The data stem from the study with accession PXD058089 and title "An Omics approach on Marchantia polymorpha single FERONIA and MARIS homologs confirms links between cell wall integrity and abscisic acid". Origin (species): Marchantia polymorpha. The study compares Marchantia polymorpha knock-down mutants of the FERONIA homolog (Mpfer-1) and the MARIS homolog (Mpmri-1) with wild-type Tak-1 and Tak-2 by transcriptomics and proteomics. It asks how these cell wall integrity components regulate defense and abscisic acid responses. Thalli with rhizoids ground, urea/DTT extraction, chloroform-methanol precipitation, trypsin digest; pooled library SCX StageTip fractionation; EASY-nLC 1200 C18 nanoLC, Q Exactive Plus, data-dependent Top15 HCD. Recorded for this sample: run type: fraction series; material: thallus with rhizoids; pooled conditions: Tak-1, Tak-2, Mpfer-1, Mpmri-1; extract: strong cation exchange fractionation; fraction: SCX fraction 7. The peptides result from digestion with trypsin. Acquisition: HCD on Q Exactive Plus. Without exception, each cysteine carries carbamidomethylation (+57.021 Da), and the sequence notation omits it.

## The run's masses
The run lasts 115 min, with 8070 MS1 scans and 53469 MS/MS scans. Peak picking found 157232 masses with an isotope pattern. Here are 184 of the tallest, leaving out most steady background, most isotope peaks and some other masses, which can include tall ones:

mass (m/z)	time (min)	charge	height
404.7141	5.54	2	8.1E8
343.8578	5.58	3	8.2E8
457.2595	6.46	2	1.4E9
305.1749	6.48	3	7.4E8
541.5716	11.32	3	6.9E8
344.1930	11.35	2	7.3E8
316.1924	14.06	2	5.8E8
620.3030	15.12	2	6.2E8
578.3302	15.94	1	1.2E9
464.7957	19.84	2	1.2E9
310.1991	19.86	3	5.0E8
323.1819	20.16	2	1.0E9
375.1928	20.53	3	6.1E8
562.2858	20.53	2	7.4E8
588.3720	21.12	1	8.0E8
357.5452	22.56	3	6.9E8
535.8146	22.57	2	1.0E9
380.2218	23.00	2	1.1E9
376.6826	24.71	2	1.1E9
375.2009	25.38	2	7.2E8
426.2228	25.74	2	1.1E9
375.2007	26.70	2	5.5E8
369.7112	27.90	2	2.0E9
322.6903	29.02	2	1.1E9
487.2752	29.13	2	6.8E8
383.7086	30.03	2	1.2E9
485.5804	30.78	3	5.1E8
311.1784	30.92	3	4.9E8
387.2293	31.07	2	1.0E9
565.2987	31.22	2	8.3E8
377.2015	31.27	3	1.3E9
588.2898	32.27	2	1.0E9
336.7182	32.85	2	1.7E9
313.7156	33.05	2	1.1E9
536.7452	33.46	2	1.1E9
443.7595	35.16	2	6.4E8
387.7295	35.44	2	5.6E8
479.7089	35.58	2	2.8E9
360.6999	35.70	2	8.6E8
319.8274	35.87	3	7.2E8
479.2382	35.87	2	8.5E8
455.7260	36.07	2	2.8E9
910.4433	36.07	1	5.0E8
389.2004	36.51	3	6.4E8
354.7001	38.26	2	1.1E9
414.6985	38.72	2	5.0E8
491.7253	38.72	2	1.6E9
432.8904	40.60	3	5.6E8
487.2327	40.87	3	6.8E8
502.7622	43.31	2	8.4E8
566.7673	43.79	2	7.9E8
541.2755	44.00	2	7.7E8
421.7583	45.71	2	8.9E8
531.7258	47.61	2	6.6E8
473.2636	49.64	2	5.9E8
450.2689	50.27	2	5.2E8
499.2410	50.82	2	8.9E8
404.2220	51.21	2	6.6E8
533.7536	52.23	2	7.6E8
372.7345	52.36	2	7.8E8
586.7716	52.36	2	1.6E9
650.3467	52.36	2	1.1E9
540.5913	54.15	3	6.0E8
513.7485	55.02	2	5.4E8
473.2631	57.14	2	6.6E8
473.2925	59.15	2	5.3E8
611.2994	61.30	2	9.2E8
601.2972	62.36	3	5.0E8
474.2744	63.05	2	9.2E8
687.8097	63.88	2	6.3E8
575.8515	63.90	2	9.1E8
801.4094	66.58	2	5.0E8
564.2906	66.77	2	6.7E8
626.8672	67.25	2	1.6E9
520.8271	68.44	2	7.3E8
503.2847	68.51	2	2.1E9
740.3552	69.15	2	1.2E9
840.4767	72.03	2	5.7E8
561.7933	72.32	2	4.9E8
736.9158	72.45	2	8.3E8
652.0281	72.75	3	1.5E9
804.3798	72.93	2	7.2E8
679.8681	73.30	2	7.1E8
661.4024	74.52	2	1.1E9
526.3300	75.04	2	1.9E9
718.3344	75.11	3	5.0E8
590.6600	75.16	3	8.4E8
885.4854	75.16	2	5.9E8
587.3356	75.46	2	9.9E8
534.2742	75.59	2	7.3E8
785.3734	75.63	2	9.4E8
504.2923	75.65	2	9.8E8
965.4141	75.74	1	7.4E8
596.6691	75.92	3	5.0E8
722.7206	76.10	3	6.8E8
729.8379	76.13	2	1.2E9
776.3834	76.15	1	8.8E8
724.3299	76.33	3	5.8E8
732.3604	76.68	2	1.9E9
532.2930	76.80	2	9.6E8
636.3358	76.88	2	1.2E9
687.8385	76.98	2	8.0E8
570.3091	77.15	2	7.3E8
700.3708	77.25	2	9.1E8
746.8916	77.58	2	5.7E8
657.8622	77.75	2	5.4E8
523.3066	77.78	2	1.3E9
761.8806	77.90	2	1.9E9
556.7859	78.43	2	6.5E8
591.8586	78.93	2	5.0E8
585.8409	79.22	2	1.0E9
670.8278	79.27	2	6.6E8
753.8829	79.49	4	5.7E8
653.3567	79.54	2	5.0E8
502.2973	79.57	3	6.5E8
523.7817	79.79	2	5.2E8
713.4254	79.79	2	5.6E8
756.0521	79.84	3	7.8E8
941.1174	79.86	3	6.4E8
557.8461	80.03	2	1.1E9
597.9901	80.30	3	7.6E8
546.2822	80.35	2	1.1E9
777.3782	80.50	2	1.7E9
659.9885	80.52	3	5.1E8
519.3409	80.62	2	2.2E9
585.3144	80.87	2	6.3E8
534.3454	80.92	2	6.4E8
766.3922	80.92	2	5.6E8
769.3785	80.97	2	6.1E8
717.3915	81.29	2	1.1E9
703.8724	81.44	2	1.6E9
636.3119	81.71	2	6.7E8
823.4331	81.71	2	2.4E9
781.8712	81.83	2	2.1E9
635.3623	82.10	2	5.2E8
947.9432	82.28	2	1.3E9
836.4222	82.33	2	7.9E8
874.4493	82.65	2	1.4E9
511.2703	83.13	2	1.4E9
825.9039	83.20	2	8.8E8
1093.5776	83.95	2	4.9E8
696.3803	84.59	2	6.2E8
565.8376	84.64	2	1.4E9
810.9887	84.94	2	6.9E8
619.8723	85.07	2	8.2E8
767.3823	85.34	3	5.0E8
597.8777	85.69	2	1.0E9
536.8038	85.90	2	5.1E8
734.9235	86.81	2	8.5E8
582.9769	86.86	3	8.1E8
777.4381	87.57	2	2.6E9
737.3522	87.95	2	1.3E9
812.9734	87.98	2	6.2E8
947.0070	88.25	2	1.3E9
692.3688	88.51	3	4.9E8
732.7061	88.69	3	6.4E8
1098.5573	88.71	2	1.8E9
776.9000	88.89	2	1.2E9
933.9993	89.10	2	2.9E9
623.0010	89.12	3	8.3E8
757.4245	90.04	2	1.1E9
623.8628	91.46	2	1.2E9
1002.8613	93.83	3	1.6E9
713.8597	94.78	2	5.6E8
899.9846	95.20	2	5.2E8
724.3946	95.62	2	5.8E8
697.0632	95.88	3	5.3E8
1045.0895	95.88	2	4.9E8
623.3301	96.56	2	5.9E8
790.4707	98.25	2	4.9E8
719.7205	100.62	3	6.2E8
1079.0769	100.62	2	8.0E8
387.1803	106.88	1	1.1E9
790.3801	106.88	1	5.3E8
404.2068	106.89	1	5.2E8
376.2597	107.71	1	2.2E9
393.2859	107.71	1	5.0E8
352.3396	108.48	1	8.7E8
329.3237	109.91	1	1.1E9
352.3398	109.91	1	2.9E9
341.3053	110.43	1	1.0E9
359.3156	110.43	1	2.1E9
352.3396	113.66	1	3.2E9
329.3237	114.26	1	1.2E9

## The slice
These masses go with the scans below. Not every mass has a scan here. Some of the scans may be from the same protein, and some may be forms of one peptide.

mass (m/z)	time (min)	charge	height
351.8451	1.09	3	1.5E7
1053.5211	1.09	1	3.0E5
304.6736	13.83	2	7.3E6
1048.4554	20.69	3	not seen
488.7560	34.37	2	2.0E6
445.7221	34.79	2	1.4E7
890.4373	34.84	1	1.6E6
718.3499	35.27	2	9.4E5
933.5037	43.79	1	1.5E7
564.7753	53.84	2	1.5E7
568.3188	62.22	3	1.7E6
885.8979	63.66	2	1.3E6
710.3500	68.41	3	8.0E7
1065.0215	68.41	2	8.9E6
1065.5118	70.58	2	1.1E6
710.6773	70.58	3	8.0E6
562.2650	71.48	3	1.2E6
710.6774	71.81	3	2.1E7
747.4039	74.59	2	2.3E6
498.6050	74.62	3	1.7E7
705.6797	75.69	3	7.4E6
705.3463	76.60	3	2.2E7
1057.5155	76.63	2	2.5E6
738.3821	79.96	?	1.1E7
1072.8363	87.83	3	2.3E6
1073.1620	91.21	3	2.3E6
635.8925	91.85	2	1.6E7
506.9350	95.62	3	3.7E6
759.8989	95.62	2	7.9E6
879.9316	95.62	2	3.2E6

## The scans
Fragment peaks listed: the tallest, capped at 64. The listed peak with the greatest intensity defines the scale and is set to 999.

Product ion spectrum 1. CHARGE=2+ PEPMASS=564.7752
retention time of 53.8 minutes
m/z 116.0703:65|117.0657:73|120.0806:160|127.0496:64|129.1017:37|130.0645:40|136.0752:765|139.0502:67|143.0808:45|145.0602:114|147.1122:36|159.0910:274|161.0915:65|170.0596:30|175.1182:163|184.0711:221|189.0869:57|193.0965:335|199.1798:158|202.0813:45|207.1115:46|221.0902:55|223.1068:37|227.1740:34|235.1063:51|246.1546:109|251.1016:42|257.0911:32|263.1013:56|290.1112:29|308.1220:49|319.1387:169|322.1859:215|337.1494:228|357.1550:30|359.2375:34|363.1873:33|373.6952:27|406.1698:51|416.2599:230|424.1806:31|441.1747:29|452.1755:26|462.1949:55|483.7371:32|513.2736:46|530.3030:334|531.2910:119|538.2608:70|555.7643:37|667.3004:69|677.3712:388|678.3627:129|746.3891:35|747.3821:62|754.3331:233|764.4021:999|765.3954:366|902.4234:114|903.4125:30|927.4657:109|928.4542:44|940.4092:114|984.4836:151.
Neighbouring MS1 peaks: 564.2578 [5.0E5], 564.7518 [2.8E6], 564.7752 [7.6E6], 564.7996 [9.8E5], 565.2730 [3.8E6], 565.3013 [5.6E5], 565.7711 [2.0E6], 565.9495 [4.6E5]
Possible sequences:
1) GSGYSFNGIAR | 0.99
Identified fragments: 764.4021 -> y7+ | 136.0752 -> immonium Y | 677.3712 -> y6+ | 193.0965 -> int GY-CO | 530.3030 -> y5+ | 416.2599 -> y4+ | 184.0711 -> b3-H2O+ | 319.1387 -> int FNG | 175.1182 -> y1+ | 120.0806 -> immonium F | 984.4836 -> y9+ | 145.0602 -> b2+ | 927.4657 -> y8+ | 246.1546 -> y2+ | 117.0657 -> a2+ | 127.0496 -> b2-H2O+ | 747.3821 -> y7-NH3+ | 221.0902 -> int GY | 406.1698 -> int SFNG | 235.1063 -> int SF | 308.1220 -> int SGY | 207.1115 -> int SF-CO | 513.2736 -> y5-NH3+ | 202.0813 -> b3+ | 251.1016 -> int YS | 555.7643 -> precursor-H2O++ | 223.1068 -> int YS-CO | 746.3891 -> y7-H2O+ | 359.2375 -> y3+ | 483.7371 -> y9-H2O++ | 424.1806 -> a5+ | 290.1112 -> int SGY-H2O | 373.6952 -> y7-H2O++ | 452.1755 -> b5+

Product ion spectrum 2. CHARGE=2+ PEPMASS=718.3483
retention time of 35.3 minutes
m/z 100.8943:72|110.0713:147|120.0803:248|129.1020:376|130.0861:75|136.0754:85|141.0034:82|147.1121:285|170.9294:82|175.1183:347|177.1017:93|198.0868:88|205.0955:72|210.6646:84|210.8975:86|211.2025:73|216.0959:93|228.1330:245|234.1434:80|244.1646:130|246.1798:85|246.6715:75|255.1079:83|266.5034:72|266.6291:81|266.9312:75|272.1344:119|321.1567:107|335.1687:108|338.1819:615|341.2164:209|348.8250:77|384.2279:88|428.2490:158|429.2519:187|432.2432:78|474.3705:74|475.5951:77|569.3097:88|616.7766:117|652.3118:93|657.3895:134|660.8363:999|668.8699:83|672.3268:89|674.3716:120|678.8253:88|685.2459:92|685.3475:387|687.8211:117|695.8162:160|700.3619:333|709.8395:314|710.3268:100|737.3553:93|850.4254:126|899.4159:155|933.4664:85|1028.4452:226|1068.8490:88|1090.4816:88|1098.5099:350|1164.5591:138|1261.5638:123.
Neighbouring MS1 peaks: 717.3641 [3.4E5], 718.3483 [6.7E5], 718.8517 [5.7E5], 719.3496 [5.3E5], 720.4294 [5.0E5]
Possible sequences:
1) DRGQELAQAEYR | 0.75
Identified fragments: 660.8363 -> y11++ | 338.1819 -> y2+ | 1098.5099 -> b10+ | 175.1183 -> y1+ | 709.8395 -> precursor-NH3++ | 1164.5591 -> y10+ | 850.4254 -> y7+ | 1261.5638 -> b11+ | 272.1344 -> b2+ | 321.1567 -> y2-NH3+ | 737.3553 -> y6+ | 652.3118 -> y11-NH3++ | 136.0754 -> immonium Y | 255.1079 -> b2-NH3+

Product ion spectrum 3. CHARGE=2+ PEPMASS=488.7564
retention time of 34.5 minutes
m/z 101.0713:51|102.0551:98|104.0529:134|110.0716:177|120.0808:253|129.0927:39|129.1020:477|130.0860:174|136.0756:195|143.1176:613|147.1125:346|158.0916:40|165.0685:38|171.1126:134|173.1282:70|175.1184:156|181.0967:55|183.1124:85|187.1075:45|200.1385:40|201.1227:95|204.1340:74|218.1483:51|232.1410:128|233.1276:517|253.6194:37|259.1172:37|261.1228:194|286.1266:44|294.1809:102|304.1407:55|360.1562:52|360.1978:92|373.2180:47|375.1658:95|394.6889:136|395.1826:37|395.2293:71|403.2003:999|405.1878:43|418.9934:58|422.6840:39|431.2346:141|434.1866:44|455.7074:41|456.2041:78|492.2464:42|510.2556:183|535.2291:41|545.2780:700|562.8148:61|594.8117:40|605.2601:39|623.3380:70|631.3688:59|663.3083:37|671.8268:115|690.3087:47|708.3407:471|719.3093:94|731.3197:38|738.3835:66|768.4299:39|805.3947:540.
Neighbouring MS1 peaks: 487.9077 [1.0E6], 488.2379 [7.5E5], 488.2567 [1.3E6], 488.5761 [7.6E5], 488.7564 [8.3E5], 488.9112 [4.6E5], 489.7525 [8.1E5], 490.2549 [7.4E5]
Possible sequences:
1) GLPYNAGQR with an M+1 precursor | 0.99
Identified fragments: 403.2003 -> y7++ | 143.1176 -> a2+ | 805.3947 -> y7+ | 233.1276 -> int PY-CO | 708.3407 -> y6+ | 136.0756 -> immonium Y | 261.1228 -> int PY | 175.1184 -> y1+ | 394.6889 -> y7-NH3++ | 171.1126 -> b2+ | 375.1658 -> int PYN | 360.1978 -> y3+ | 101.0713 -> immonium Q | 158.0916 -> y1-NH3+

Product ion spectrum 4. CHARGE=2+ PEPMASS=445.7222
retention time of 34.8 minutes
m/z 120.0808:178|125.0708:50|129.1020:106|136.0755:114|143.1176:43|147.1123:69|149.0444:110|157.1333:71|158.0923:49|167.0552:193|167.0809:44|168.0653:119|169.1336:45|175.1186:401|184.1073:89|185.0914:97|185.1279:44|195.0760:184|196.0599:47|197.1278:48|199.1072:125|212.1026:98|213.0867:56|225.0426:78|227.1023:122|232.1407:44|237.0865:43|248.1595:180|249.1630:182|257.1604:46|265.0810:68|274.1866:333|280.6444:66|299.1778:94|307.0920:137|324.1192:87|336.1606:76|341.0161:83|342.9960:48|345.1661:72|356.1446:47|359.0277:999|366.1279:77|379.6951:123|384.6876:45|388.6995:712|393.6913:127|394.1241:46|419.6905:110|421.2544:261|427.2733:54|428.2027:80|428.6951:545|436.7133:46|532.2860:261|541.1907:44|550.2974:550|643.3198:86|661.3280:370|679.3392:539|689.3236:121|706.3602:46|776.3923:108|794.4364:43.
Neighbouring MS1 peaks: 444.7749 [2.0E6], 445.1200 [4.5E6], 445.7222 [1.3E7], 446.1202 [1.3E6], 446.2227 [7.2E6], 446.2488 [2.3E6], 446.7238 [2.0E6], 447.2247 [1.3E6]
Possible sequences:
1) NPEEFVR | 0.99
Identified fragments: 388.6995 -> y6++ | 550.2974 -> y4+ | 679.3392 -> y5+ | 175.1186 -> y1+ | 661.3280 -> y5-H2O+ | 274.1866 -> y2+ | 532.2860 -> y4-H2O+ | 421.2544 -> y3+ | 195.0760 -> b2-NH3+ | 120.0808 -> immonium F | 199.1072 -> int PE-CO | 379.6951 -> y6-H2O++ | 227.1023 -> int PE | 776.3923 -> y6+ | 212.1026 -> b2+ | 184.1073 -> a2+ | 324.1192 -> b3-NH3+ | 158.0923 -> y1-NH3+ | 356.1446 -> int PEE | 257.1604 -> y2-NH3+ | 436.7133 -> precursor-H2O++

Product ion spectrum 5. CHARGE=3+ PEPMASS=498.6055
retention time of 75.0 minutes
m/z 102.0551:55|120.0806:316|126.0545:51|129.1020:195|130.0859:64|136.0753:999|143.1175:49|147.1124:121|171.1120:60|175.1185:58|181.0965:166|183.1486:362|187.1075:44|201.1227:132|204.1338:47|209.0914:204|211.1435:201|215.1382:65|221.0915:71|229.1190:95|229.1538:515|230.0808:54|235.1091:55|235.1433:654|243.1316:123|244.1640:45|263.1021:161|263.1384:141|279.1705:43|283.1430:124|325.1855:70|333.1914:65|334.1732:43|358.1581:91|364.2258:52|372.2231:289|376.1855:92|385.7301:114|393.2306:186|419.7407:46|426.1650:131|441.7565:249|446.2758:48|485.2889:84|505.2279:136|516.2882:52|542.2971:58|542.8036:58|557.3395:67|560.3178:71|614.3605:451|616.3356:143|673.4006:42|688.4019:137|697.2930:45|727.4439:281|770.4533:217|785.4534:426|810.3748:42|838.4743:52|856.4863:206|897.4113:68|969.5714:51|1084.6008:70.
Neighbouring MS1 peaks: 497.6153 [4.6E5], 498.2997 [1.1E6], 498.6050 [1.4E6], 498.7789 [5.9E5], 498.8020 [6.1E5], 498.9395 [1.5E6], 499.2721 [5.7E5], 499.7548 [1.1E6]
Possible sequences:
1) VYFDIEIGGKPAGK | 0.99
Identified fragments: 136.0753 -> immonium Y | 235.1433 -> a2+ | 614.3605 -> y7+ | 120.0806 -> immonium F | 372.2231 -> y4+ | 727.4439 -> y8+ | 856.4863 -> y9+ | 129.1020 -> y1-H2O+ | 263.1021 -> int FD | 616.3356 -> y12++ | 263.1384 -> b2+ | 505.2279 -> int FDIE | 201.1227 -> int DI-CO | 426.1650 -> int YFD | 243.1316 -> int IE | 147.1124 -> y1+ | 229.1190 -> int DI | 376.1855 -> int FDI | 358.1581 -> int DIE | 485.2889 -> y10++ | 1084.6008 -> y11+ | 557.3395 -> y6+ | 215.1382 -> int IE-CO | 130.0859 -> y1-NH3+ | 171.1120 -> int IG | 542.8036 -> y11++ | 235.1091 -> int FD-CO | 102.0551 -> immonium E | 364.2258 -> y8++ | 838.4743 -> y9-H2O+ | 969.5714 -> y10+ | 143.1175 -> int IG-CO | 204.1338 -> y2+ | 419.7407 -> y9-H2O++ | 187.1075 -> y2-NH3+ | 279.1705 -> y6++

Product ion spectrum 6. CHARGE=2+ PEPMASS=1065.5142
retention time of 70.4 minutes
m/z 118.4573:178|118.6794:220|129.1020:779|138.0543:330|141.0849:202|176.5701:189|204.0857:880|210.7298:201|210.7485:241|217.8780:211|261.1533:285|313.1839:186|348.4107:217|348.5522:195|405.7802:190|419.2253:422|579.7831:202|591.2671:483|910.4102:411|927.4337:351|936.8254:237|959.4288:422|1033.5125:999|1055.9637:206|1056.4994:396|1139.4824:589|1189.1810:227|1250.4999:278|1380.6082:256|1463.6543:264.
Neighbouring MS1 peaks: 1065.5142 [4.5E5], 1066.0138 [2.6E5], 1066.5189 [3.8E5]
Possible sequences:
1) VIKDFM[Oxidation]IQGGDFTAGN[Deamidated]GTGGK | 0.90
Identified fragments: 129.1020 -> y1-H2O+ | 1139.4824 -> y13+ | 591.2671 -> y7+ | 959.4288 -> y19++ | 419.2253 -> y5+ | 910.4102 -> y10+ | 1056.4994 -> precursor-H2O++ | 927.4337 -> y19-CH4SO++ | 261.1533 -> y3+ | 1250.4999 -> y14-NH3+ | 1463.6543 -> y16-CH4SO+ | 1380.6082 -> y15+

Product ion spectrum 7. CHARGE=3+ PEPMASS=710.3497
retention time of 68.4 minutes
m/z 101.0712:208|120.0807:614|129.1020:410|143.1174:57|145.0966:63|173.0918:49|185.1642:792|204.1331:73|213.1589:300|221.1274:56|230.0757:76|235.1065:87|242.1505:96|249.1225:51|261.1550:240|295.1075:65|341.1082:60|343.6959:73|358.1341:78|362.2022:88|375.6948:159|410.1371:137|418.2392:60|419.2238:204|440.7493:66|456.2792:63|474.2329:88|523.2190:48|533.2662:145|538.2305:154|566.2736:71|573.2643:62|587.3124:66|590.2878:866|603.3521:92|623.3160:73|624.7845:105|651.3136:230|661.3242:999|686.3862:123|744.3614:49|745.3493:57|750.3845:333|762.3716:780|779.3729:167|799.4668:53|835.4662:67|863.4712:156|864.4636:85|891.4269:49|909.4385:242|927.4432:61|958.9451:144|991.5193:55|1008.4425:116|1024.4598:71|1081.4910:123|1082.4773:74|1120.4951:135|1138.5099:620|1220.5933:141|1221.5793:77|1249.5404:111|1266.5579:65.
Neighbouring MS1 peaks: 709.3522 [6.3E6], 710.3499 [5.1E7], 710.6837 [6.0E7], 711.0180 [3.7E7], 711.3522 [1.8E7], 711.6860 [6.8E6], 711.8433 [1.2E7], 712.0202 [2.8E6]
Compared with scan 6, this peptide measures about 0.99 Da lighter. The peaks in common include that scan's y3+ and y5+. Shifted by that mass, divided by the ion's charge: scan 6's y7+ to 590.2878, y10+ to 909.4385, y13+ to 1138.5099, y19++ to 958.9451.
Possible sequences:
1) VIKDFM[Oxidation]IQGGDFTAGNGTGGK | 0.99
Identified fragments: 661.3242 -> y8+ | 590.2878 -> y7+ | 185.1642 -> a2+ | 762.3716 -> y9+ | 1138.5099 -> y13+ | 120.0807 -> immonium F | 129.1020 -> y1-H2O+ | 750.3845 -> b6+ | 213.1589 -> b2+ | 909.4385 -> y10+ | 261.1550 -> y3+ | 101.0712 -> immonium Q | 419.2238 -> y5+ | 375.6948 -> b6++ | 863.4712 -> b7+ | 538.2305 -> int KDFM[Oxidation] | 533.2662 -> y6+ | 958.9451 -> y19++ | 1220.5933 -> b11+ | 410.1371 -> int DFM[Oxidation] | 1120.4951 -> y13-H2O+ | 686.3862 -> b6-CH4SO+ | 1081.4910 -> y12+ | 1249.5404 -> y14-NH3+ | 624.7845 -> y14-H2O++ | 242.1505 -> int IQ | 603.3521 -> b5+ | 362.2022 -> y4+ | 358.1341 -> int QGGD | 230.0757 -> int GGD | 204.1331 -> y2+ | 1024.4598 -> y11+ | 835.4662 -> a7+ | 1266.5579 -> y14+ | 295.1075 -> int FM[Oxidation] | 456.2792 -> b4+ | 573.2643 -> y7-NH3+ | 745.3493 -> y9-NH3+ | 221.1274 -> int FT-CO | 991.5193 -> b8+ | 799.4668 -> b7-CH4SO+ | 249.1225 -> int FT | 891.4269 -> y10-H2O+ | 744.3614 -> y9-H2O+ | 173.0918 -> y4-NH3++ | 523.2190 -> int DFM[Oxidation]I

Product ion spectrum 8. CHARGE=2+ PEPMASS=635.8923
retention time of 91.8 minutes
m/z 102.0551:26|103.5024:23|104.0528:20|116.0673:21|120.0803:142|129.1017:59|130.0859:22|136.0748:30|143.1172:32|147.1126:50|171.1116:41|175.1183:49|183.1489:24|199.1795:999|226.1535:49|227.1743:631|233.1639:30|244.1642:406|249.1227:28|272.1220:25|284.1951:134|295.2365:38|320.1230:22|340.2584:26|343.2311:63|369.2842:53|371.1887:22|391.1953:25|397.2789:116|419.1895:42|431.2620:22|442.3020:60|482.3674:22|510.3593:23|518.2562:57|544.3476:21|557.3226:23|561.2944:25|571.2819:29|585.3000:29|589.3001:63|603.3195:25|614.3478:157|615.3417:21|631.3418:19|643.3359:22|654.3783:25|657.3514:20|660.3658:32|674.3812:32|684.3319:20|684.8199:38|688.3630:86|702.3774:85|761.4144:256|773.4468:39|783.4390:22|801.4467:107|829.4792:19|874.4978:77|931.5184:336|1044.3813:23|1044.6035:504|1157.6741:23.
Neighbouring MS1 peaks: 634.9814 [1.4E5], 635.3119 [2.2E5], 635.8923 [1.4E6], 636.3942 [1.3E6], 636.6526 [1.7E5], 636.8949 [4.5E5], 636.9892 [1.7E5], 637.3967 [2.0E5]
Possible sequences:
1) IILGLFGDVVPK | 0.99
Identified fragments: 199.1795 -> a2+ | 227.1743 -> b2+ | 1044.6035 -> y10+ | 244.1642 -> y2+ | 931.5184 -> y9+ | 761.4144 -> y7+ | 614.3478 -> y6+ | 120.0803 -> immonium F | 284.1951 -> int ILG | 397.2789 -> b4+ | 874.4978 -> y8+ | 343.2311 -> y3+ | 442.3020 -> y4+ | 129.1017 -> y1-H2O+ | 369.2842 -> a4+ | 147.1126 -> y1+ | 226.1535 -> y2-H2O+ | 419.1895 -> int FGDV | 171.1116 -> int LG | 143.1172 -> int LG-CO | 340.2584 -> b3+ | 272.1220 -> int GDV | 557.3226 -> y5+ | 510.3593 -> b5+ | 1157.6741 -> y11+ | 371.1887 -> int GDVV | 130.0859 -> y1-NH3+ | 431.2620 -> int LGLF | 320.1230 -> int FGD | 482.3674 -> a5+ | 829.4792 -> b8+

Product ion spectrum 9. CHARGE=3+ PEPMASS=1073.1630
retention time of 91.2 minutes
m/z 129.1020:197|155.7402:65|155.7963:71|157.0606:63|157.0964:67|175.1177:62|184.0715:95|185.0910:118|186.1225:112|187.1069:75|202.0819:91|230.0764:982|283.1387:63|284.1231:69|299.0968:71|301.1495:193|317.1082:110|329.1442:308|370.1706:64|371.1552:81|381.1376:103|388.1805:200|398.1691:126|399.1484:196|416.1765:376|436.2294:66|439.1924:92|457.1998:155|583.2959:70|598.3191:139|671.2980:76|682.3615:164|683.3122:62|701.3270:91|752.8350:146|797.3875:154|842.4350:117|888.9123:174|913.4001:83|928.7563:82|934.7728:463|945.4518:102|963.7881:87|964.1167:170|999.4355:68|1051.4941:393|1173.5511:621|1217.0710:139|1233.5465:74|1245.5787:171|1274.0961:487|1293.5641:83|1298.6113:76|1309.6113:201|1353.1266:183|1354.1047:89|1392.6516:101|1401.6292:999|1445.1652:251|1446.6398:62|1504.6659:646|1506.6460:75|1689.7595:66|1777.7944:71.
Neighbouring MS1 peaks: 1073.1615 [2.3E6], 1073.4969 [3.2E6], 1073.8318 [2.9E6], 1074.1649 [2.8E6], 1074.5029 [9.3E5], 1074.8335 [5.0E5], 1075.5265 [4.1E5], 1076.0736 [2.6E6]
Possible sequences:
1) NN[Deamidated]VSPSAGGSPFPDISGKPSSSFSDDVFGFGR | 0.80
2) N[Deamidated]NVSPSAGGSPFPDISGKPSSSFSDDVFGFGR | 0.20
Identified fragments for the leading candidate: 1401.6292 -> y28++ | 230.0764 -> b2+ | 1504.6659 -> y14+ | 1173.5511 -> y22++ | 1274.0961 -> y25++ | 1051.4941 -> y20++ | 416.1765 -> b4+ | 329.1442 -> b3+ | 1445.1652 -> y29++ | 1309.6113 -> y26++ | 388.1805 -> a4+ | 399.1484 -> b4-NH3+ | 301.1495 -> a3+ | 1353.1266 -> y27++ | 888.9123 -> y17++ | 1245.5787 -> y24++ | 682.3615 -> y6+ | 457.1998 -> int PSAGGS | 797.3875 -> y7+ | 752.8350 -> y14++ | 1217.0710 -> y23++ | 598.3191 -> int PDISGK | 398.1691 -> b4-H2O+ | 185.0910 -> int SP | 186.1225 -> int GK | 945.4518 -> y18++ | 1392.6516 -> y28-H2O++ | 202.0819 -> a2+ | 671.2980 -> b7+ | 187.1069 -> int VS | 1233.5465 -> y11+ | 583.2959 -> y5+ | 999.4355 -> y9+ | 157.0964 -> int SP-CO | 1689.7595 -> y16+ | 436.2294 -> y4+ | 370.1706 -> int PSAGG | 175.1177 -> y1+

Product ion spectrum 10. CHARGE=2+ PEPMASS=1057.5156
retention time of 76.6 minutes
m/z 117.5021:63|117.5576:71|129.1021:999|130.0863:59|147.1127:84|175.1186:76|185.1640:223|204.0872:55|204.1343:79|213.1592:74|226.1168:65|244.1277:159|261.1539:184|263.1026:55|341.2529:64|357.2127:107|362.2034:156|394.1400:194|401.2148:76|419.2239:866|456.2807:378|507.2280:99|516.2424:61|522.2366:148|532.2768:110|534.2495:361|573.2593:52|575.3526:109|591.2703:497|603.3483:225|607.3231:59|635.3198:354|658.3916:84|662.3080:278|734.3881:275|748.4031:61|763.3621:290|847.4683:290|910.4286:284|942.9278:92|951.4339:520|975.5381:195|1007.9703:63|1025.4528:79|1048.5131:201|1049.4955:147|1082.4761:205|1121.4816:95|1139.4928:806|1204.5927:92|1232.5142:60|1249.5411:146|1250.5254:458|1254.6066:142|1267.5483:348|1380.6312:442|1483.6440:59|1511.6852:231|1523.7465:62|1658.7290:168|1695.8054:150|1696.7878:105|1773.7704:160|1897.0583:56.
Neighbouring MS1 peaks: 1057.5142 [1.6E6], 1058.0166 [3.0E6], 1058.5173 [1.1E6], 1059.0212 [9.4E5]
Against scan 6, the neutral mass is about 16.00 Da lighter. Shared peaks include that scan's y3+, y5+, y7+, y10+, y13+ and y15+. Moved by the same mass, divided by the ion's charge: scan 6's y19++ to 951.4339.
Possible sequences:
1) VIKDFMIQGGDFTAGN[Deamidated]GTGGK | 0.99
Identified fragments: 129.1021 -> y1-H2O+ | 419.2239 -> y5+ | 1139.4928 -> y13+ | 951.4339 -> y19++ | 591.2703 -> y7+ | 1250.5254 -> y14-NH3+ | 1380.6312 -> y15+ | 456.2807 -> b4+ | 534.2495 -> y6+ | 1267.5483 -> y14+ | 763.3621 -> y9+ | 847.4683 -> b7+ | 910.4286 -> y10+ | 662.3080 -> y8+ | 734.3881 -> b6+ | 1511.6852 -> y16+ | 603.3483 -> b5+ | 185.1640 -> a2+ | 1082.4761 -> y12+ | 1048.5131 -> precursor-H2O++ | 975.5381 -> b8+ | 394.1400 -> int DFM | 261.1539 -> y3+ | 1658.7290 -> y17+ | 1773.7704 -> y18+ | 244.1277 -> y3-NH3+ | 362.2034 -> y4+ | 1695.8054 -> b16+ | 522.2366 -> int KDFM | 1249.5411 -> y14-H2O+ | 575.3526 -> a5+ | 357.2127 -> int IKD | 507.2280 -> int DFMI | 1121.4816 -> y13-H2O+ | 1204.5927 -> b11+ | 942.9278 -> y19-NH3++ | 147.1127 -> y1+ | 1025.4528 -> y11+ | 204.1343 -> y2+ | 401.2148 -> y5-H2O+ | 213.1592 -> b2+ | 341.2529 -> b3+ | 1007.9703 -> y20++ | 1523.7465 -> b14+ | 516.2424 -> y6-H2O+ | 130.0863 -> y1-NH3+ | 263.1026 -> int DF | 573.2593 -> y7-H2O+

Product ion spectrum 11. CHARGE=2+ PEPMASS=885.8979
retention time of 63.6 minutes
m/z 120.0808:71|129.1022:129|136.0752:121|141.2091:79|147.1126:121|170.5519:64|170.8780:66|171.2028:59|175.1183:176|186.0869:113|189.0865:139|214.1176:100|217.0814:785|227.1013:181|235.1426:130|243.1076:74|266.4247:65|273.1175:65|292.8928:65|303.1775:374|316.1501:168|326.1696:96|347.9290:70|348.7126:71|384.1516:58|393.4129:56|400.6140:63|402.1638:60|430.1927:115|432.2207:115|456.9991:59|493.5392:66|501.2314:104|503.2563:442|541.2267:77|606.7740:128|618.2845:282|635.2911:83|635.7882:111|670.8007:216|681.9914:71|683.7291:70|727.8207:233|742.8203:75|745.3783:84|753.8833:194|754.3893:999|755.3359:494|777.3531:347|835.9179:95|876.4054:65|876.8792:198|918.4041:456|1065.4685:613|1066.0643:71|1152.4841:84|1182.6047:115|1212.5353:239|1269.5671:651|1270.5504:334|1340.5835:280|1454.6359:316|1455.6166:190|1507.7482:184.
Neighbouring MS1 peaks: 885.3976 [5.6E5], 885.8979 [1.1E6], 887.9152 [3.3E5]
Possible sequences: no confident match

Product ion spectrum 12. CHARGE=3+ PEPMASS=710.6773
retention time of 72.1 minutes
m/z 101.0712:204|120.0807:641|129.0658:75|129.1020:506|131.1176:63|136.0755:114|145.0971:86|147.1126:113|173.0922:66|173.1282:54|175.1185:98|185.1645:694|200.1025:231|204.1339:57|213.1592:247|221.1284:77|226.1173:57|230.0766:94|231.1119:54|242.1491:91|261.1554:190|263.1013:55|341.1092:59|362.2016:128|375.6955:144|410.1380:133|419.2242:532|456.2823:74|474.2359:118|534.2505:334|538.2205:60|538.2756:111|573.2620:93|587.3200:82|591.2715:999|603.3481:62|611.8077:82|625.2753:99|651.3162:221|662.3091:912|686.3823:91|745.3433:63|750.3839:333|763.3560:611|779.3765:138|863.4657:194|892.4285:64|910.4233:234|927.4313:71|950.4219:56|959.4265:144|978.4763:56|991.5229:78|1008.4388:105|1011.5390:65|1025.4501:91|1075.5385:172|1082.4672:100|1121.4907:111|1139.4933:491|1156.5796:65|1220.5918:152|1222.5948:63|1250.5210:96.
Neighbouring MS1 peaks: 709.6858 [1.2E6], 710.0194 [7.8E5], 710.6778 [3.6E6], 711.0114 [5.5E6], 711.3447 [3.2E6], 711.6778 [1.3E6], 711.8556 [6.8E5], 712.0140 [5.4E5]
The same neutral mass as scan 6, in a different charge state, but 2 min later. Shared peaks include scan 6's y3+, y5+, y7+, y10+, y13+ and y19++.
Possible sequences:
1) VIKDFM[Oxidation]IQGGDFTAGN[Deamidated]GTGGK | 0.99
Identified fragments: 591.2715 -> y7+ | 662.3091 -> y8+ | 185.1645 -> a2+ | 120.0807 -> immonium F | 763.3560 -> y9+ | 419.2242 -> y5+ | 129.1020 -> y1-H2O+ | 1139.4933 -> y13+ | 534.2505 -> y6+ | 750.3839 -> b6+ | 213.1592 -> b2+ | 910.4233 -> y10+ | 101.0712 -> immonium Q | 863.4657 -> b7+ | 261.1554 -> y3+ | 1220.5918 -> b11+ | 375.6955 -> b6++ | 959.4265 -> y19++ | 410.1380 -> int DFM[Oxidation] | 362.2016 -> y4+ | 147.1126 -> y1+ | 1121.4907 -> y13-H2O+ | 1082.4672 -> y12+ | 625.2753 -> y14-H2O++ | 1250.5210 -> y14-NH3+ | 230.0766 -> int GGD | 573.2620 -> y7-H2O+ | 242.1491 -> int IQ | 686.3823 -> b6-CH4SO+ | 1025.4501 -> y11+ | 991.5229 -> b8+ | 129.0658 -> int AG | 456.2823 -> b4+ | 927.4313 -> y19-CH4SO++ | 173.0922 -> y4-NH3++ | 745.3433 -> y9-H2O+ | 603.3481 -> b5+ | 204.1339 -> y2+ | 950.4219 -> y19-H2O++ | 263.1013 -> int DF

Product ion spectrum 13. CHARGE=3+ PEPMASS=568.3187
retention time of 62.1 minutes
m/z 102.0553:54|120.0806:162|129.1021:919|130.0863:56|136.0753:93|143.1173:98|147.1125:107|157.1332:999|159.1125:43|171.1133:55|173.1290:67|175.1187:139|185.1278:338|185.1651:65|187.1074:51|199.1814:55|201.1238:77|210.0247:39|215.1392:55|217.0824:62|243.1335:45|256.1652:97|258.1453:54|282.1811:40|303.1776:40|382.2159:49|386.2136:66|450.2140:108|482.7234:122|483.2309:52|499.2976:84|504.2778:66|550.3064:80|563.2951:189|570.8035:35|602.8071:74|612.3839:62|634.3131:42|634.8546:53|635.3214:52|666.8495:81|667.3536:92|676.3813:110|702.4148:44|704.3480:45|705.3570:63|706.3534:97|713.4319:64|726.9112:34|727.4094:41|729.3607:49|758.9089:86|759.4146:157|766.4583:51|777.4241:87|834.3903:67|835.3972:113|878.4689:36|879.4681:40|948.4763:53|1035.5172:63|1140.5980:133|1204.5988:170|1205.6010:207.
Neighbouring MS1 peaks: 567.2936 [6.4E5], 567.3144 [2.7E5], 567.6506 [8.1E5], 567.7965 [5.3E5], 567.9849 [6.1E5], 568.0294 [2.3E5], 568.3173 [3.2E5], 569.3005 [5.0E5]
Possible sequences:
1) AIALKPNDTTLIM[Oxidation]QR with an M+2 precursor | 0.99
Identified fragments: 157.1332 -> a2+ | 185.1278 -> b2+ | 1205.6010 -> y10+ 13C | 563.2951 -> y4+ | 1204.5988 -> y10+ | 759.4146 -> y6-H2O+ | 175.1187 -> y1+ | 1140.5980 -> y10-CH4SO+ | 676.3813 -> y5+ | 450.2140 -> y3+ | 256.1652 -> b3+ | 667.3536 -> y11++ 13C | 777.4241 -> y6+ | 758.9089 -> y13++ | 499.2976 -> y4-CH4SO+ | 666.8495 -> y11++ | 602.8071 -> y10++ | 504.2778 -> b10-H2O++ | 386.2136 -> y3-CH4SO+ | 713.4319 -> y6-CH4SO+ | 217.0824 -> int DT | 612.3839 -> y5-CH4SO+ | 215.1392 -> int TL | 634.8546 -> y11-CH4SO++ | 727.4094 -> y13-CH4SO++ 13C | 303.1776 -> y2+ | 879.4681 -> y7+ 13C | 878.4689 -> y7+ | 570.8035 -> y10-CH4SO++ | 726.9112 -> y13-CH4SO++

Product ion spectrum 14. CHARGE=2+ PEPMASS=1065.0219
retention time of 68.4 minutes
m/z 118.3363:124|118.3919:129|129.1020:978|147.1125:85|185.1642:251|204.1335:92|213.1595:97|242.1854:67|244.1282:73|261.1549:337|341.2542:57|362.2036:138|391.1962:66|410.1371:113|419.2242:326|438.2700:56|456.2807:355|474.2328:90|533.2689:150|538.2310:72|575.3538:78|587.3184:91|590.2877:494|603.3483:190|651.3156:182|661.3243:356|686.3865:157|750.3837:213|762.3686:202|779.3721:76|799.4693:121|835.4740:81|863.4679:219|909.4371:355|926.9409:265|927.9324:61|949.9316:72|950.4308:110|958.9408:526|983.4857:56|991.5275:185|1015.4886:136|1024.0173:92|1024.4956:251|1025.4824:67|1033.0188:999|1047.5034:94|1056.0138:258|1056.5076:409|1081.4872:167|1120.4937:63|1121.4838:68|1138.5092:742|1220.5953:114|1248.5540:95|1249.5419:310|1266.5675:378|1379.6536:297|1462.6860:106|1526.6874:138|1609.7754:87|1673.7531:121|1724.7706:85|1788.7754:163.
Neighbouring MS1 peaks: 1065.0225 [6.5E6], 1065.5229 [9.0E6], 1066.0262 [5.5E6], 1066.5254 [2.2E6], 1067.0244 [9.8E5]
The same neutral mass as scan 7, at another charge and at about the same time. Recurring here: scan 7's y7+, y8+, y9+, y10+, y12+, y13+, y14+ and y19++.
Possible sequences:
1) VIKDFM[Oxidation]IQGGDFTAGNGTGGK | 0.99
Identified fragments: 1033.0188 -> precursor-CH4SO++ | 129.1020 -> y1-H2O+ | 1138.5092 -> y13+ | 958.9408 -> y19++ | 590.2877 -> y7+ | 1056.5076 -> precursor-NH3++ | 1266.5675 -> y14+ | 661.3243 -> y8+ | 456.2807 -> b4+ | 909.4371 -> y10+ | 261.1549 -> y3+ | 419.2242 -> y5+ | 1249.5419 -> y14-NH3+ | 1379.6536 -> y15+ | 926.9409 -> y19-CH4SO++ | 1056.0138 -> precursor-H2O++ | 185.1642 -> a2+ | 863.4679 -> b7+ | 750.3837 -> b6+ | 762.3686 -> y9+ | 603.3483 -> b5+ | 991.5275 -> b8+ | 1081.4872 -> y12+ | 1788.7754 -> y18+ | 686.3865 -> b6-CH4SO+ | 533.2689 -> y6+ | 362.2036 -> y4+ | 1526.6874 -> y16+ | 1015.4886 -> y20++ | 1673.7531 -> y17+ | 799.4693 -> b7-CH4SO+ | 1220.5953 -> b11+ | 410.1371 -> int DFM[Oxidation] | 950.4308 -> y19-NH3++ | 1462.6860 -> y16-CH4SO+ | 213.1595 -> b2+ | 1248.5540 -> y14-H2O+ | 204.1335 -> y2+ | 147.1125 -> y1+ | 835.4740 -> a7+ | 575.3538 -> a5+ | 244.1282 -> y3-NH3+ | 538.2310 -> int KDFM[Oxidation] | 949.9316 -> y19-H2O++ | 1121.4838 -> y13-NH3+ | 242.1854 -> int IK | 391.1962 -> int KDF | 1120.4937 -> y13-H2O+ | 341.2542 -> b3+ | 983.4857 -> y20-CH4SO++ | 438.2700 -> b4-H2O+

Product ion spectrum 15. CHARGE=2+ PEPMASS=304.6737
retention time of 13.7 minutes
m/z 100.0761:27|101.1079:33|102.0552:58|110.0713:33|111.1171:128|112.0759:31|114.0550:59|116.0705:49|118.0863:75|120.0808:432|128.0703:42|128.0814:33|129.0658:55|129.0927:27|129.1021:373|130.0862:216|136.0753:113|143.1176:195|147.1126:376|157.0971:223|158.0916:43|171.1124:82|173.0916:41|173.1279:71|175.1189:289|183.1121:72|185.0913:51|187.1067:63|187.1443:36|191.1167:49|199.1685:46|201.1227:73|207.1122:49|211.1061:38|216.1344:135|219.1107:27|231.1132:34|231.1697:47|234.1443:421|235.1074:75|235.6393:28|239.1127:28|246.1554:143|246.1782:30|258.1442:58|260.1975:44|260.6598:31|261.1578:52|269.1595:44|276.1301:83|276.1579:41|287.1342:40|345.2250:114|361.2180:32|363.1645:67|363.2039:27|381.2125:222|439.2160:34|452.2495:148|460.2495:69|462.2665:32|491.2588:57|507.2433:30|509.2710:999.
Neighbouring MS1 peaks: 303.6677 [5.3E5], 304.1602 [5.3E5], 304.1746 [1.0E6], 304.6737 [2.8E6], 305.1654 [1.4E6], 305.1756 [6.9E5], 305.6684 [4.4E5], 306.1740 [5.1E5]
Possible sequences: unassigned

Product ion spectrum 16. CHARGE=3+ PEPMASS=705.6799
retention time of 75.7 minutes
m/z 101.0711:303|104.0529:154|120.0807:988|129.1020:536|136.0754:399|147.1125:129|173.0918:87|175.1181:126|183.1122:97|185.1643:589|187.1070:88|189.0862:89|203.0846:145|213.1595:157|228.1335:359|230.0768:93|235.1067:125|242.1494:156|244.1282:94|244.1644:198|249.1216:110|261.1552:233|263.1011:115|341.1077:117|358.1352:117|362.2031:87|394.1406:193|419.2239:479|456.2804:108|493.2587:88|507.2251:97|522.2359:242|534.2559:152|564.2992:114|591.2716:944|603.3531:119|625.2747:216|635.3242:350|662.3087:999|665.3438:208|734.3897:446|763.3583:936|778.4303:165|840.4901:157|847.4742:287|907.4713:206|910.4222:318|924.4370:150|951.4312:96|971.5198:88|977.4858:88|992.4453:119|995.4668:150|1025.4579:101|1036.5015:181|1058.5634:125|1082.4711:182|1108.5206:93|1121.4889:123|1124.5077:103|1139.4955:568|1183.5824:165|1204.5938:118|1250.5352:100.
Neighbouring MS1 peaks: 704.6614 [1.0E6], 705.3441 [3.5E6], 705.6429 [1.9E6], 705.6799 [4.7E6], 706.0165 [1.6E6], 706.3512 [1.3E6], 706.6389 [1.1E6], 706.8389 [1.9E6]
Possible sequences:
1) VIKDFMIQGGDFTAGN[Deamidated]GTGGK with an M+1 precursor | 0.90
Identified fragments: 662.3087 -> y8+ | 120.0807 -> immonium F | 591.2716 -> y7+ | 763.3583 -> y9+ | 185.1643 -> a2+ | 1139.4955 -> y13+ | 129.1020 -> y1-H2O+ | 419.2239 -> y5+ | 734.3897 -> b6+ | 910.4222 -> y10+ | 101.0711 -> immonium Q | 847.4742 -> b7+ | 522.2359 -> int KDFM | 261.1552 -> y3+ | 625.2747 -> y14-H2O++ | 394.1406 -> int DFM | 1082.4711 -> y12+ | 213.1595 -> b2+ | 242.1494 -> int IQ | 104.0529 -> immonium M | 534.2559 -> y6+ | 147.1125 -> y1+ | 235.1067 -> int DF-CO | 1121.4889 -> y13-H2O+ | 603.3531 -> b5+ | 1204.5938 -> b11+ | 358.1352 -> int QGGD | 263.1011 -> int DF | 249.1216 -> int FT | 456.2804 -> b4+ | 1025.4579 -> y11+ | 1250.5352 -> y14-NH3+ | 507.2251 -> int DFMI | 951.4312 -> y19++ | 244.1282 -> y3-NH3+ | 230.0768 -> int GGD | 187.1070 -> y2-NH3+ | 173.0918 -> y4-NH3++ | 362.2031 -> y4+

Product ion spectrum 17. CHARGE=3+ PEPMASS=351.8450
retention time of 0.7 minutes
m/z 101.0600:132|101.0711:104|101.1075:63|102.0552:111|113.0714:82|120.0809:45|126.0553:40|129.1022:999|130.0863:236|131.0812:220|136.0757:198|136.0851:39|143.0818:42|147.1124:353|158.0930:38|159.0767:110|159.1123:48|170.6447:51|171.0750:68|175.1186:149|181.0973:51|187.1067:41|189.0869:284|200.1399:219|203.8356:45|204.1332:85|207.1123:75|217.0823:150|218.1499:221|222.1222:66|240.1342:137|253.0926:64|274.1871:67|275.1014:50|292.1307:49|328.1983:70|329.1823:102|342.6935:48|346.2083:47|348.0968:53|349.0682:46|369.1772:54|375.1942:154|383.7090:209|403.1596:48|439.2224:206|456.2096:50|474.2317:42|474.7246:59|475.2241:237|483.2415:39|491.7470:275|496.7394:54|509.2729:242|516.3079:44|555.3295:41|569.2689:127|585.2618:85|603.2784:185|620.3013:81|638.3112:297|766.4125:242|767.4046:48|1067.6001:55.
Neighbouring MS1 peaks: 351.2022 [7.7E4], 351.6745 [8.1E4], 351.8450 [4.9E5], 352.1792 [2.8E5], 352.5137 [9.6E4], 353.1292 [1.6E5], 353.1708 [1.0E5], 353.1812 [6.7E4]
Possible sequences:
1) ASEKEYQAK | 0.99
Identified fragments: 129.1022 -> y1-H2O+ | 147.1124 -> y1+ | 638.3112 -> y5+ | 189.0869 -> int SE-CO | 491.7470 -> y8++ | 509.2729 -> y4+ | 766.4125 -> y6+ | 130.0863 -> y1-NH3+ | 218.1499 -> y2+ | 131.0812 -> a2+ | 200.1399 -> y2-H2O+ | 383.7090 -> y6++ | 439.2224 -> y7-H2O++ | 136.0757 -> immonium Y | 375.1942 -> y6-NH3++ | 217.0823 -> int SE | 102.0552 -> immonium E | 159.0767 -> b2+ | 101.0711 -> immonium Q | 329.1823 -> y3-NH3+ | 620.3013 -> y5-H2O+ | 328.1983 -> y3-H2O+ | 101.1075 -> immonium K | 292.1307 -> int YQ | 346.2083 -> y3+

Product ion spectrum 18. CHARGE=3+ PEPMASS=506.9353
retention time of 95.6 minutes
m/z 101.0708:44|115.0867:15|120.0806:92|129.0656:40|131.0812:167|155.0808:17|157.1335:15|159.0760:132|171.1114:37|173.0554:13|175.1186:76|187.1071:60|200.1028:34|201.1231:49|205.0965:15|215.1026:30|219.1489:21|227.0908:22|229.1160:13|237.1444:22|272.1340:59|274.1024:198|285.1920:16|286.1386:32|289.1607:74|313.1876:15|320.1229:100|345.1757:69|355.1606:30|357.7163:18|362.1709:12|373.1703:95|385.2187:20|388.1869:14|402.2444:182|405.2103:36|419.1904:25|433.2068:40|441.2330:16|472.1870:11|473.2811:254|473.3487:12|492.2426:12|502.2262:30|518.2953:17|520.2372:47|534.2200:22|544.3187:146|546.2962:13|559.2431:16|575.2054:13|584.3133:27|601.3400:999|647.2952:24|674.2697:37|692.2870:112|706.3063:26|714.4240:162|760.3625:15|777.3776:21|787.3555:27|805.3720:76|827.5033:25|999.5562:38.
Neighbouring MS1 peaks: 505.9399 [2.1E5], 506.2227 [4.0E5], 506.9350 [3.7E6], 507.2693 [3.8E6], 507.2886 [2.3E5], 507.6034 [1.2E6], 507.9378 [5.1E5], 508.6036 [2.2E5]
Possible sequences:
1) SADVFGDLLGAALNR | 0.99
Identified fragments: 601.3400 -> y6+ | 473.2811 -> y4+ | 274.1024 -> b3+ | 402.2444 -> y3+ | 131.0812 -> a2+ | 714.4240 -> y7+ | 544.3187 -> y5+ | 159.0760 -> b2+ | 692.2870 -> b7+ | 320.1229 -> int FGD | 373.1703 -> b4+ | 120.0806 -> immonium F | 175.1186 -> y1+ | 805.3720 -> b8+ | 289.1607 -> y2+ | 345.1757 -> a4+ | 187.1071 -> int DV-CO | 272.1340 -> y2-NH3+ | 201.1231 -> int DL-CO | 520.2372 -> b5+ | 101.0708 -> int GA-CO | 433.2068 -> int ADVF | 129.0656 -> int GA | 999.5562 -> y10+ | 674.2697 -> b7-H2O+ | 171.1114 -> int LG | 200.1028 -> int GAA | 286.1386 -> int ADV | 215.1026 -> int DV | 355.1606 -> b4-H2O+ | 502.2262 -> b5-H2O+ | 584.3133 -> y6-NH3+ | 787.3555 -> b8-H2O+ | 827.5033 -> y8+ | 419.1904 -> int DVFG | 237.1444 -> y4++ | 777.3776 -> a8+ | 385.2187 -> y3-NH3+ | 357.7163 -> y7++ | 313.1876 -> int LGAA | 205.0965 -> int FG | 229.1160 -> int DL | 173.0554 -> int GD | 362.1709 -> int DVF | 492.2426 -> a5+

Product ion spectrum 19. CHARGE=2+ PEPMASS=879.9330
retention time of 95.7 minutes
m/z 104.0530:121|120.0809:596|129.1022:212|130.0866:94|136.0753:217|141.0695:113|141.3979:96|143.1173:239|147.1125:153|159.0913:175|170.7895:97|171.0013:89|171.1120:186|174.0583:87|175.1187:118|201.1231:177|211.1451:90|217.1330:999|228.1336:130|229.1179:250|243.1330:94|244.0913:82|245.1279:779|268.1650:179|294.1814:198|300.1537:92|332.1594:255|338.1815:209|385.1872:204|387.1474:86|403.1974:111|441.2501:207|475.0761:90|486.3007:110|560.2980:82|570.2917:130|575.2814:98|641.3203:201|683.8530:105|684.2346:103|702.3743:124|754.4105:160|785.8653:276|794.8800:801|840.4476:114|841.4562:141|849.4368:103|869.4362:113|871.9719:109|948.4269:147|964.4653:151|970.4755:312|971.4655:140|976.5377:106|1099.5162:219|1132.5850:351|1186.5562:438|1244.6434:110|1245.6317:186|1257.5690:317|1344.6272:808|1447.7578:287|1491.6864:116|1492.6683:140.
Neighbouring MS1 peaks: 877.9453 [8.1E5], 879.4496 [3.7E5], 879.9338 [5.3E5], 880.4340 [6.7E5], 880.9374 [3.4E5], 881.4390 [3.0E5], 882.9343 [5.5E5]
Possible sequences:
1) GLPFSASETDIAEFFK | 0.99
Identified fragments: 217.1330 -> int PF-CO | 1344.6272 -> y12+ | 794.8800 -> y14++ | 245.1279 -> int PF | 120.0809 -> immonium F | 1186.5562 -> y10+ | 970.4755 -> y8+ | 785.8653 -> y14-H2O++ | 332.1594 -> int PFS | 229.1179 -> int DI | 143.1173 -> a2+ | 1099.5162 -> y9+ | 129.1022 -> y1-H2O+ | 441.2501 -> y3+ | 641.3203 -> y5+ | 294.1814 -> y2+ | 171.1120 -> b2+ | 268.1650 -> b3+ | 201.1231 -> int DI-CO | 754.4105 -> y6+ | 147.1125 -> y1+ | 570.2917 -> y4+ | 1491.6864 -> y13+ | 869.4362 -> y7+ | 403.1974 -> int PFSA | 130.0866 -> y1-NH3+ | 300.1537 -> int DIA | 211.1451 -> int LP

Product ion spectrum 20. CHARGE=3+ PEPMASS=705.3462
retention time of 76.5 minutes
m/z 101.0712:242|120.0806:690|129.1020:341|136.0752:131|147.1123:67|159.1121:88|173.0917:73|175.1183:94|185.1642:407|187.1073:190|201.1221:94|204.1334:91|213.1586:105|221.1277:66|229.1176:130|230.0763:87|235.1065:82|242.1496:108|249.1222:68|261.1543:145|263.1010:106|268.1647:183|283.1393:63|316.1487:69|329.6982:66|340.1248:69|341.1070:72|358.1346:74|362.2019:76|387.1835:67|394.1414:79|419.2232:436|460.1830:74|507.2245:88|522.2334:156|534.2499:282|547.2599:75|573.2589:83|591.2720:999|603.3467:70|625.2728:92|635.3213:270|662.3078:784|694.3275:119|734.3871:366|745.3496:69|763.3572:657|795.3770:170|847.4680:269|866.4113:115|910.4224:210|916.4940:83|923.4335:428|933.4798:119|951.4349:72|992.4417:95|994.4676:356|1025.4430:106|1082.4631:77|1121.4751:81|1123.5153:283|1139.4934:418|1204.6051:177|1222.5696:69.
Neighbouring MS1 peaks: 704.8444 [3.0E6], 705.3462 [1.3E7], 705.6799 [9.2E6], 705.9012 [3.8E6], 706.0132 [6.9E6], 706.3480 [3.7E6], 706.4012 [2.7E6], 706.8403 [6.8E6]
Same neutral mass as scan 10, in a different charge state and at about the same time. Shared peaks include scan 10's y7+, y8+, y9+, y10+, y11+, y12+, y13+ and y19++.
Possible sequences:
1) VIKDFMIQGGDFTAGN[Deamidated]GTGGK | 0.99
Identified fragments: 591.2720 -> y7+ | 662.3078 -> y8+ | 120.0806 -> immonium F | 763.3572 -> y9+ | 419.2232 -> y5+ | 1139.4934 -> y13+ | 185.1642 -> a2+ | 734.3871 -> b6+ | 129.1020 -> y1-H2O+ | 534.2499 -> y6+ | 847.4680 -> b7+ | 101.0712 -> immonium Q | 910.4224 -> y10+ | 187.1073 -> y2-NH3+ | 1204.6051 -> b11+ | 522.2334 -> int KDFM | 261.1543 -> y3+ | 242.1496 -> int IQ | 1025.4430 -> y11+ | 263.1010 -> int DF | 213.1586 -> b2+ | 625.2728 -> y14-H2O++ | 204.1334 -> y2+ | 507.2245 -> int DFMI | 230.0763 -> int GGD | 573.2589 -> y7-H2O+ | 235.1065 -> int DF-CO | 1121.4751 -> y13-H2O+ | 394.1414 -> int DFM | 1082.4631 -> y12+ | 362.2019 -> y4+ | 358.1346 -> int QGGD | 173.0917 -> y4-NH3++ | 951.4349 -> y19++ | 603.3467 -> b5+ | 745.3496 -> y9-H2O+ | 249.1222 -> int FT | 147.1123 -> y1+ | 221.1277 -> int FT-CO

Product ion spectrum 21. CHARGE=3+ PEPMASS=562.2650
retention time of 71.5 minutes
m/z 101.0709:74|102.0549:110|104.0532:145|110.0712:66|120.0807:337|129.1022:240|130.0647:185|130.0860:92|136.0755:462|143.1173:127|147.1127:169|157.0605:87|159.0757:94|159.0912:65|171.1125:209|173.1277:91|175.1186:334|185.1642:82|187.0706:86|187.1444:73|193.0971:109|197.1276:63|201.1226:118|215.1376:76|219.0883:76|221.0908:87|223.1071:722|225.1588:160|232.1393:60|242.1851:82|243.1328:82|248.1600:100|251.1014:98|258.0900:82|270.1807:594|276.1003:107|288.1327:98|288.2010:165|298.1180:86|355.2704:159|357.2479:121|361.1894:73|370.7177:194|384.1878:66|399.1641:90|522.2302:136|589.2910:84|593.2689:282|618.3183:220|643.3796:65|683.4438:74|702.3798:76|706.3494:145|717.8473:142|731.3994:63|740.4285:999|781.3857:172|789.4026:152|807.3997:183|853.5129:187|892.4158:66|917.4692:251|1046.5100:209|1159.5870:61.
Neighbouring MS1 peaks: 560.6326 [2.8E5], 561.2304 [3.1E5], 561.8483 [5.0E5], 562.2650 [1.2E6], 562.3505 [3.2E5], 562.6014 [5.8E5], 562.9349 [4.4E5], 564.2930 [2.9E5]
Possible sequences:
1) SYGSMIEGEADELKR | 0.90
Identified fragments: 223.1071 -> a2+ | 136.0755 -> immonium Y | 175.1186 -> y1+ | 917.4692 -> y8+ | 1046.5100 -> y9+ | 104.0532 -> immonium M | 717.8473 -> y13++ | 102.0549 -> immonium E | 276.1003 -> int GSM | 251.1014 -> b2+ | 258.0900 -> int GSM-H2O | 731.3994 -> y6+ | 1159.5870 -> y10+

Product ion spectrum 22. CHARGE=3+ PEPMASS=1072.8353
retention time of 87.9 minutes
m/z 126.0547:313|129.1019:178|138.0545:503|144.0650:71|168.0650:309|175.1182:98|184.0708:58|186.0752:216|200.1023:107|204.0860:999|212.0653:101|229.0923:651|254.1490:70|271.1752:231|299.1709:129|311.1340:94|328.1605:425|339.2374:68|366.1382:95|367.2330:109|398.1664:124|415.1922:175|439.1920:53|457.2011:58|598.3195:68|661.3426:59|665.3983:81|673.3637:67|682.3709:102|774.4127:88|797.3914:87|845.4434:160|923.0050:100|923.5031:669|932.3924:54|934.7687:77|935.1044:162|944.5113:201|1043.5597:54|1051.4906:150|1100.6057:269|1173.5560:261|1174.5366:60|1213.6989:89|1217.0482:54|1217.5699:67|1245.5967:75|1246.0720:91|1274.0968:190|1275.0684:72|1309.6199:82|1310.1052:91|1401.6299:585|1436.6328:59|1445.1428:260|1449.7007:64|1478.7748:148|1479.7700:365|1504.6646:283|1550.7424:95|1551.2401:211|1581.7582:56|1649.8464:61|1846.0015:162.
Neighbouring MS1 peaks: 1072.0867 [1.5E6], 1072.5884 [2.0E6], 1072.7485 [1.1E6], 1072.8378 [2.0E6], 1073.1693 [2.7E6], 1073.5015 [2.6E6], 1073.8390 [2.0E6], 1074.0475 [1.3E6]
Possible sequences:
1) NNVSPSAGGSPFPDISGKPSSSFSDDVFGFGR | 0.90
Identified fragments: 229.0923 -> b2+ | 1401.6299 -> y28++ | 328.1605 -> b3+ | 1504.6646 -> y14+ | 1173.5560 -> y22++ | 1445.1428 -> y29++ | 1274.0968 -> y25++ | 415.1922 -> b4+ | 1051.4906 -> y20++ | 398.1664 -> b4-NH3+ | 682.3709 -> y6+ | 212.0653 -> b2-NH3+ | 175.1182 -> y1+ | 311.1340 -> b3-NH3+ | 797.3914 -> y7+ | 1309.6199 -> y26++ | 1245.5967 -> y24++ | 598.3195 -> int PDISGK | 1436.6328 -> y29-NH3++ | 457.2011 -> int PSAGGS | 1217.0482 -> y23++

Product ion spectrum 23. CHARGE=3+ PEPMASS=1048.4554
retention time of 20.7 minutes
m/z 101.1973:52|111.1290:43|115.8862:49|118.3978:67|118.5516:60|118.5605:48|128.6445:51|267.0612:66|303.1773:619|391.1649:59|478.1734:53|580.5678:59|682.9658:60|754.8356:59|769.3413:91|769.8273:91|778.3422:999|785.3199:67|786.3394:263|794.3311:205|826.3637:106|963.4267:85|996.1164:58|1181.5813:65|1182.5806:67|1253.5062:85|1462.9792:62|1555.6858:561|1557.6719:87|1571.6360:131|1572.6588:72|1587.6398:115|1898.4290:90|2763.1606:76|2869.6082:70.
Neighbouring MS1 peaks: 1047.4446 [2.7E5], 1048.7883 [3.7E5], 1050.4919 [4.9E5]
Possible sequences: not identified

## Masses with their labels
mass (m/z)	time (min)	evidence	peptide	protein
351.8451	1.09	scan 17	ASEKEYQAK	Peptidyl-prolyl cis-trans isomerase (A0A176VMJ6)
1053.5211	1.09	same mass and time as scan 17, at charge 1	ASEKEYQAK	Peptidyl-prolyl cis-trans isomerase (A0A176VMJ6)
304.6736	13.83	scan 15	not assigned	-
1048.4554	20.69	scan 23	not assigned	-
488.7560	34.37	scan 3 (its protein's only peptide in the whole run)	GLPYNAGQR with an M+1 precursor	RRM domain-containing protein (A0AAF6AYQ5) (rests on one peptide)
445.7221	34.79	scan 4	NPEEFVR	Uncharacterized protein (A0A176VLT1)
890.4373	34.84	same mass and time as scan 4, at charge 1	NPEEFVR	Uncharacterized protein (A0A176VLT1)
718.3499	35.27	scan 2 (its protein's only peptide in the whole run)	DRGQELAQAEYR (uncertain)	Transmembrane protein (A0A176VN80), if the peptide is right (rests on one peptide)
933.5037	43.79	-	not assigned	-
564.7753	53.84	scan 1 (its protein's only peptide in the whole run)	GSGYSFNGIAR	Uncharacterized protein (A0A176VS71) (rests on one peptide)
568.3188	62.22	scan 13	AIALKPNDTTLIM[Oxidation]QR with an M+2 precursor	Uncharacterized protein (A0A176VLT1)
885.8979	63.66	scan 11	not assigned	-
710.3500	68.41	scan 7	VIKDFM[Oxidation]IQGGDFTAGNGTGGK	Peptidyl-prolyl cis-trans isomerase (A0A176VMJ6)
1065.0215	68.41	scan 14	VIKDFM[Oxidation]IQGGDFTAGNGTGGK	Peptidyl-prolyl cis-trans isomerase (A0A176VMJ6)
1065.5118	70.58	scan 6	VIKDFM[Oxidation]IQGGDFTAGN[Deamidated]GTGGK	Peptidyl-prolyl cis-trans isomerase (A0A176VMJ6)
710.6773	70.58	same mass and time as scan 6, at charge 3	VIKDFM[Oxidation]IQGGDFTAGN[Deamidated]GTGGK	Peptidyl-prolyl cis-trans isomerase (A0A176VMJ6)
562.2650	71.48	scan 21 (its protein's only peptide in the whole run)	SYGSMIEGEADELKR	Uncharacterized protein (A0A176W4G2) (rests on one peptide)
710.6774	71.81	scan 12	VIKDFM[Oxidation]IQGGDFTAGN[Deamidated]GTGGK	Peptidyl-prolyl cis-trans isomerase (A0A176VMJ6)
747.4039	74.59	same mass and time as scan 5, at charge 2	VYFDIEIGGKPAGK	Peptidyl-prolyl cis-trans isomerase (A0A176VMJ6)
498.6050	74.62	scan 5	VYFDIEIGGKPAGK	Peptidyl-prolyl cis-trans isomerase (A0A176VMJ6)
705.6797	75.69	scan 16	VIKDFMIQGGDFTAGN[Deamidated]GTGGK with an M+1 precursor	Peptidyl-prolyl cis-trans isomerase (A0A176VMJ6)
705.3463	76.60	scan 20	VIKDFMIQGGDFTAGN[Deamidated]GTGGK	Peptidyl-prolyl cis-trans isomerase (A0A176VMJ6)
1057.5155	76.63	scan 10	VIKDFMIQGGDFTAGN[Deamidated]GTGGK	Peptidyl-prolyl cis-trans isomerase (A0A176VMJ6)
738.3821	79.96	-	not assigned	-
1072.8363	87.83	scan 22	NNVSPSAGGSPFPDISGKPSSSFSDDVFGFGR	Uncharacterized protein (A0A176VLT1)
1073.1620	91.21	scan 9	NN[Deamidated]VSPSAGGSPFPDISGKPSSSFSDDVFGFGR (site uncertain)	Uncharacterized protein (A0A176VLT1)
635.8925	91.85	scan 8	IILGLFGDVVPK	Peptidyl-prolyl cis-trans isomerase (A0A176VMJ6)
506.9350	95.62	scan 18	SADVFGDLLGAALNR	Uncharacterized protein (A0A176VLT1)
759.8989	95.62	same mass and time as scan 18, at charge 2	SADVFGDLLGAALNR	Uncharacterized protein (A0A176VLT1)
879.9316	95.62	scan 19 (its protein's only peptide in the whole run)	GLPFSASETDIAEFFK	RRM domain-containing protein (A0AAF6AYQ5) (rests on one peptide)

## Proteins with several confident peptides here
- Scans 3 and 19: 2 peptides of RRM domain-containing protein (Mp_3g08570, A0AAF6AYQ5). These scans cover residues 27-42 and 293-301 of its 461 residues.
- Scans 4, 9, 13, 18 and 22: 4 peptides of Uncharacterized protein (AXG93_891s1010, A0A176VLT1). These scans cover residues 164-178, 204-210, 228-259 and 466-480 of its 587 residues.
- Scans 5, 6, 7, 8, 10, 12, 14, 16, 17 and 20: 4 peptides of Peptidyl-prolyl cis-trans isomerase (AXG93_2024s1080, A0A176VMJ6). These scans cover residues 101-109, 114-139 and 164-184 of its 274 residues.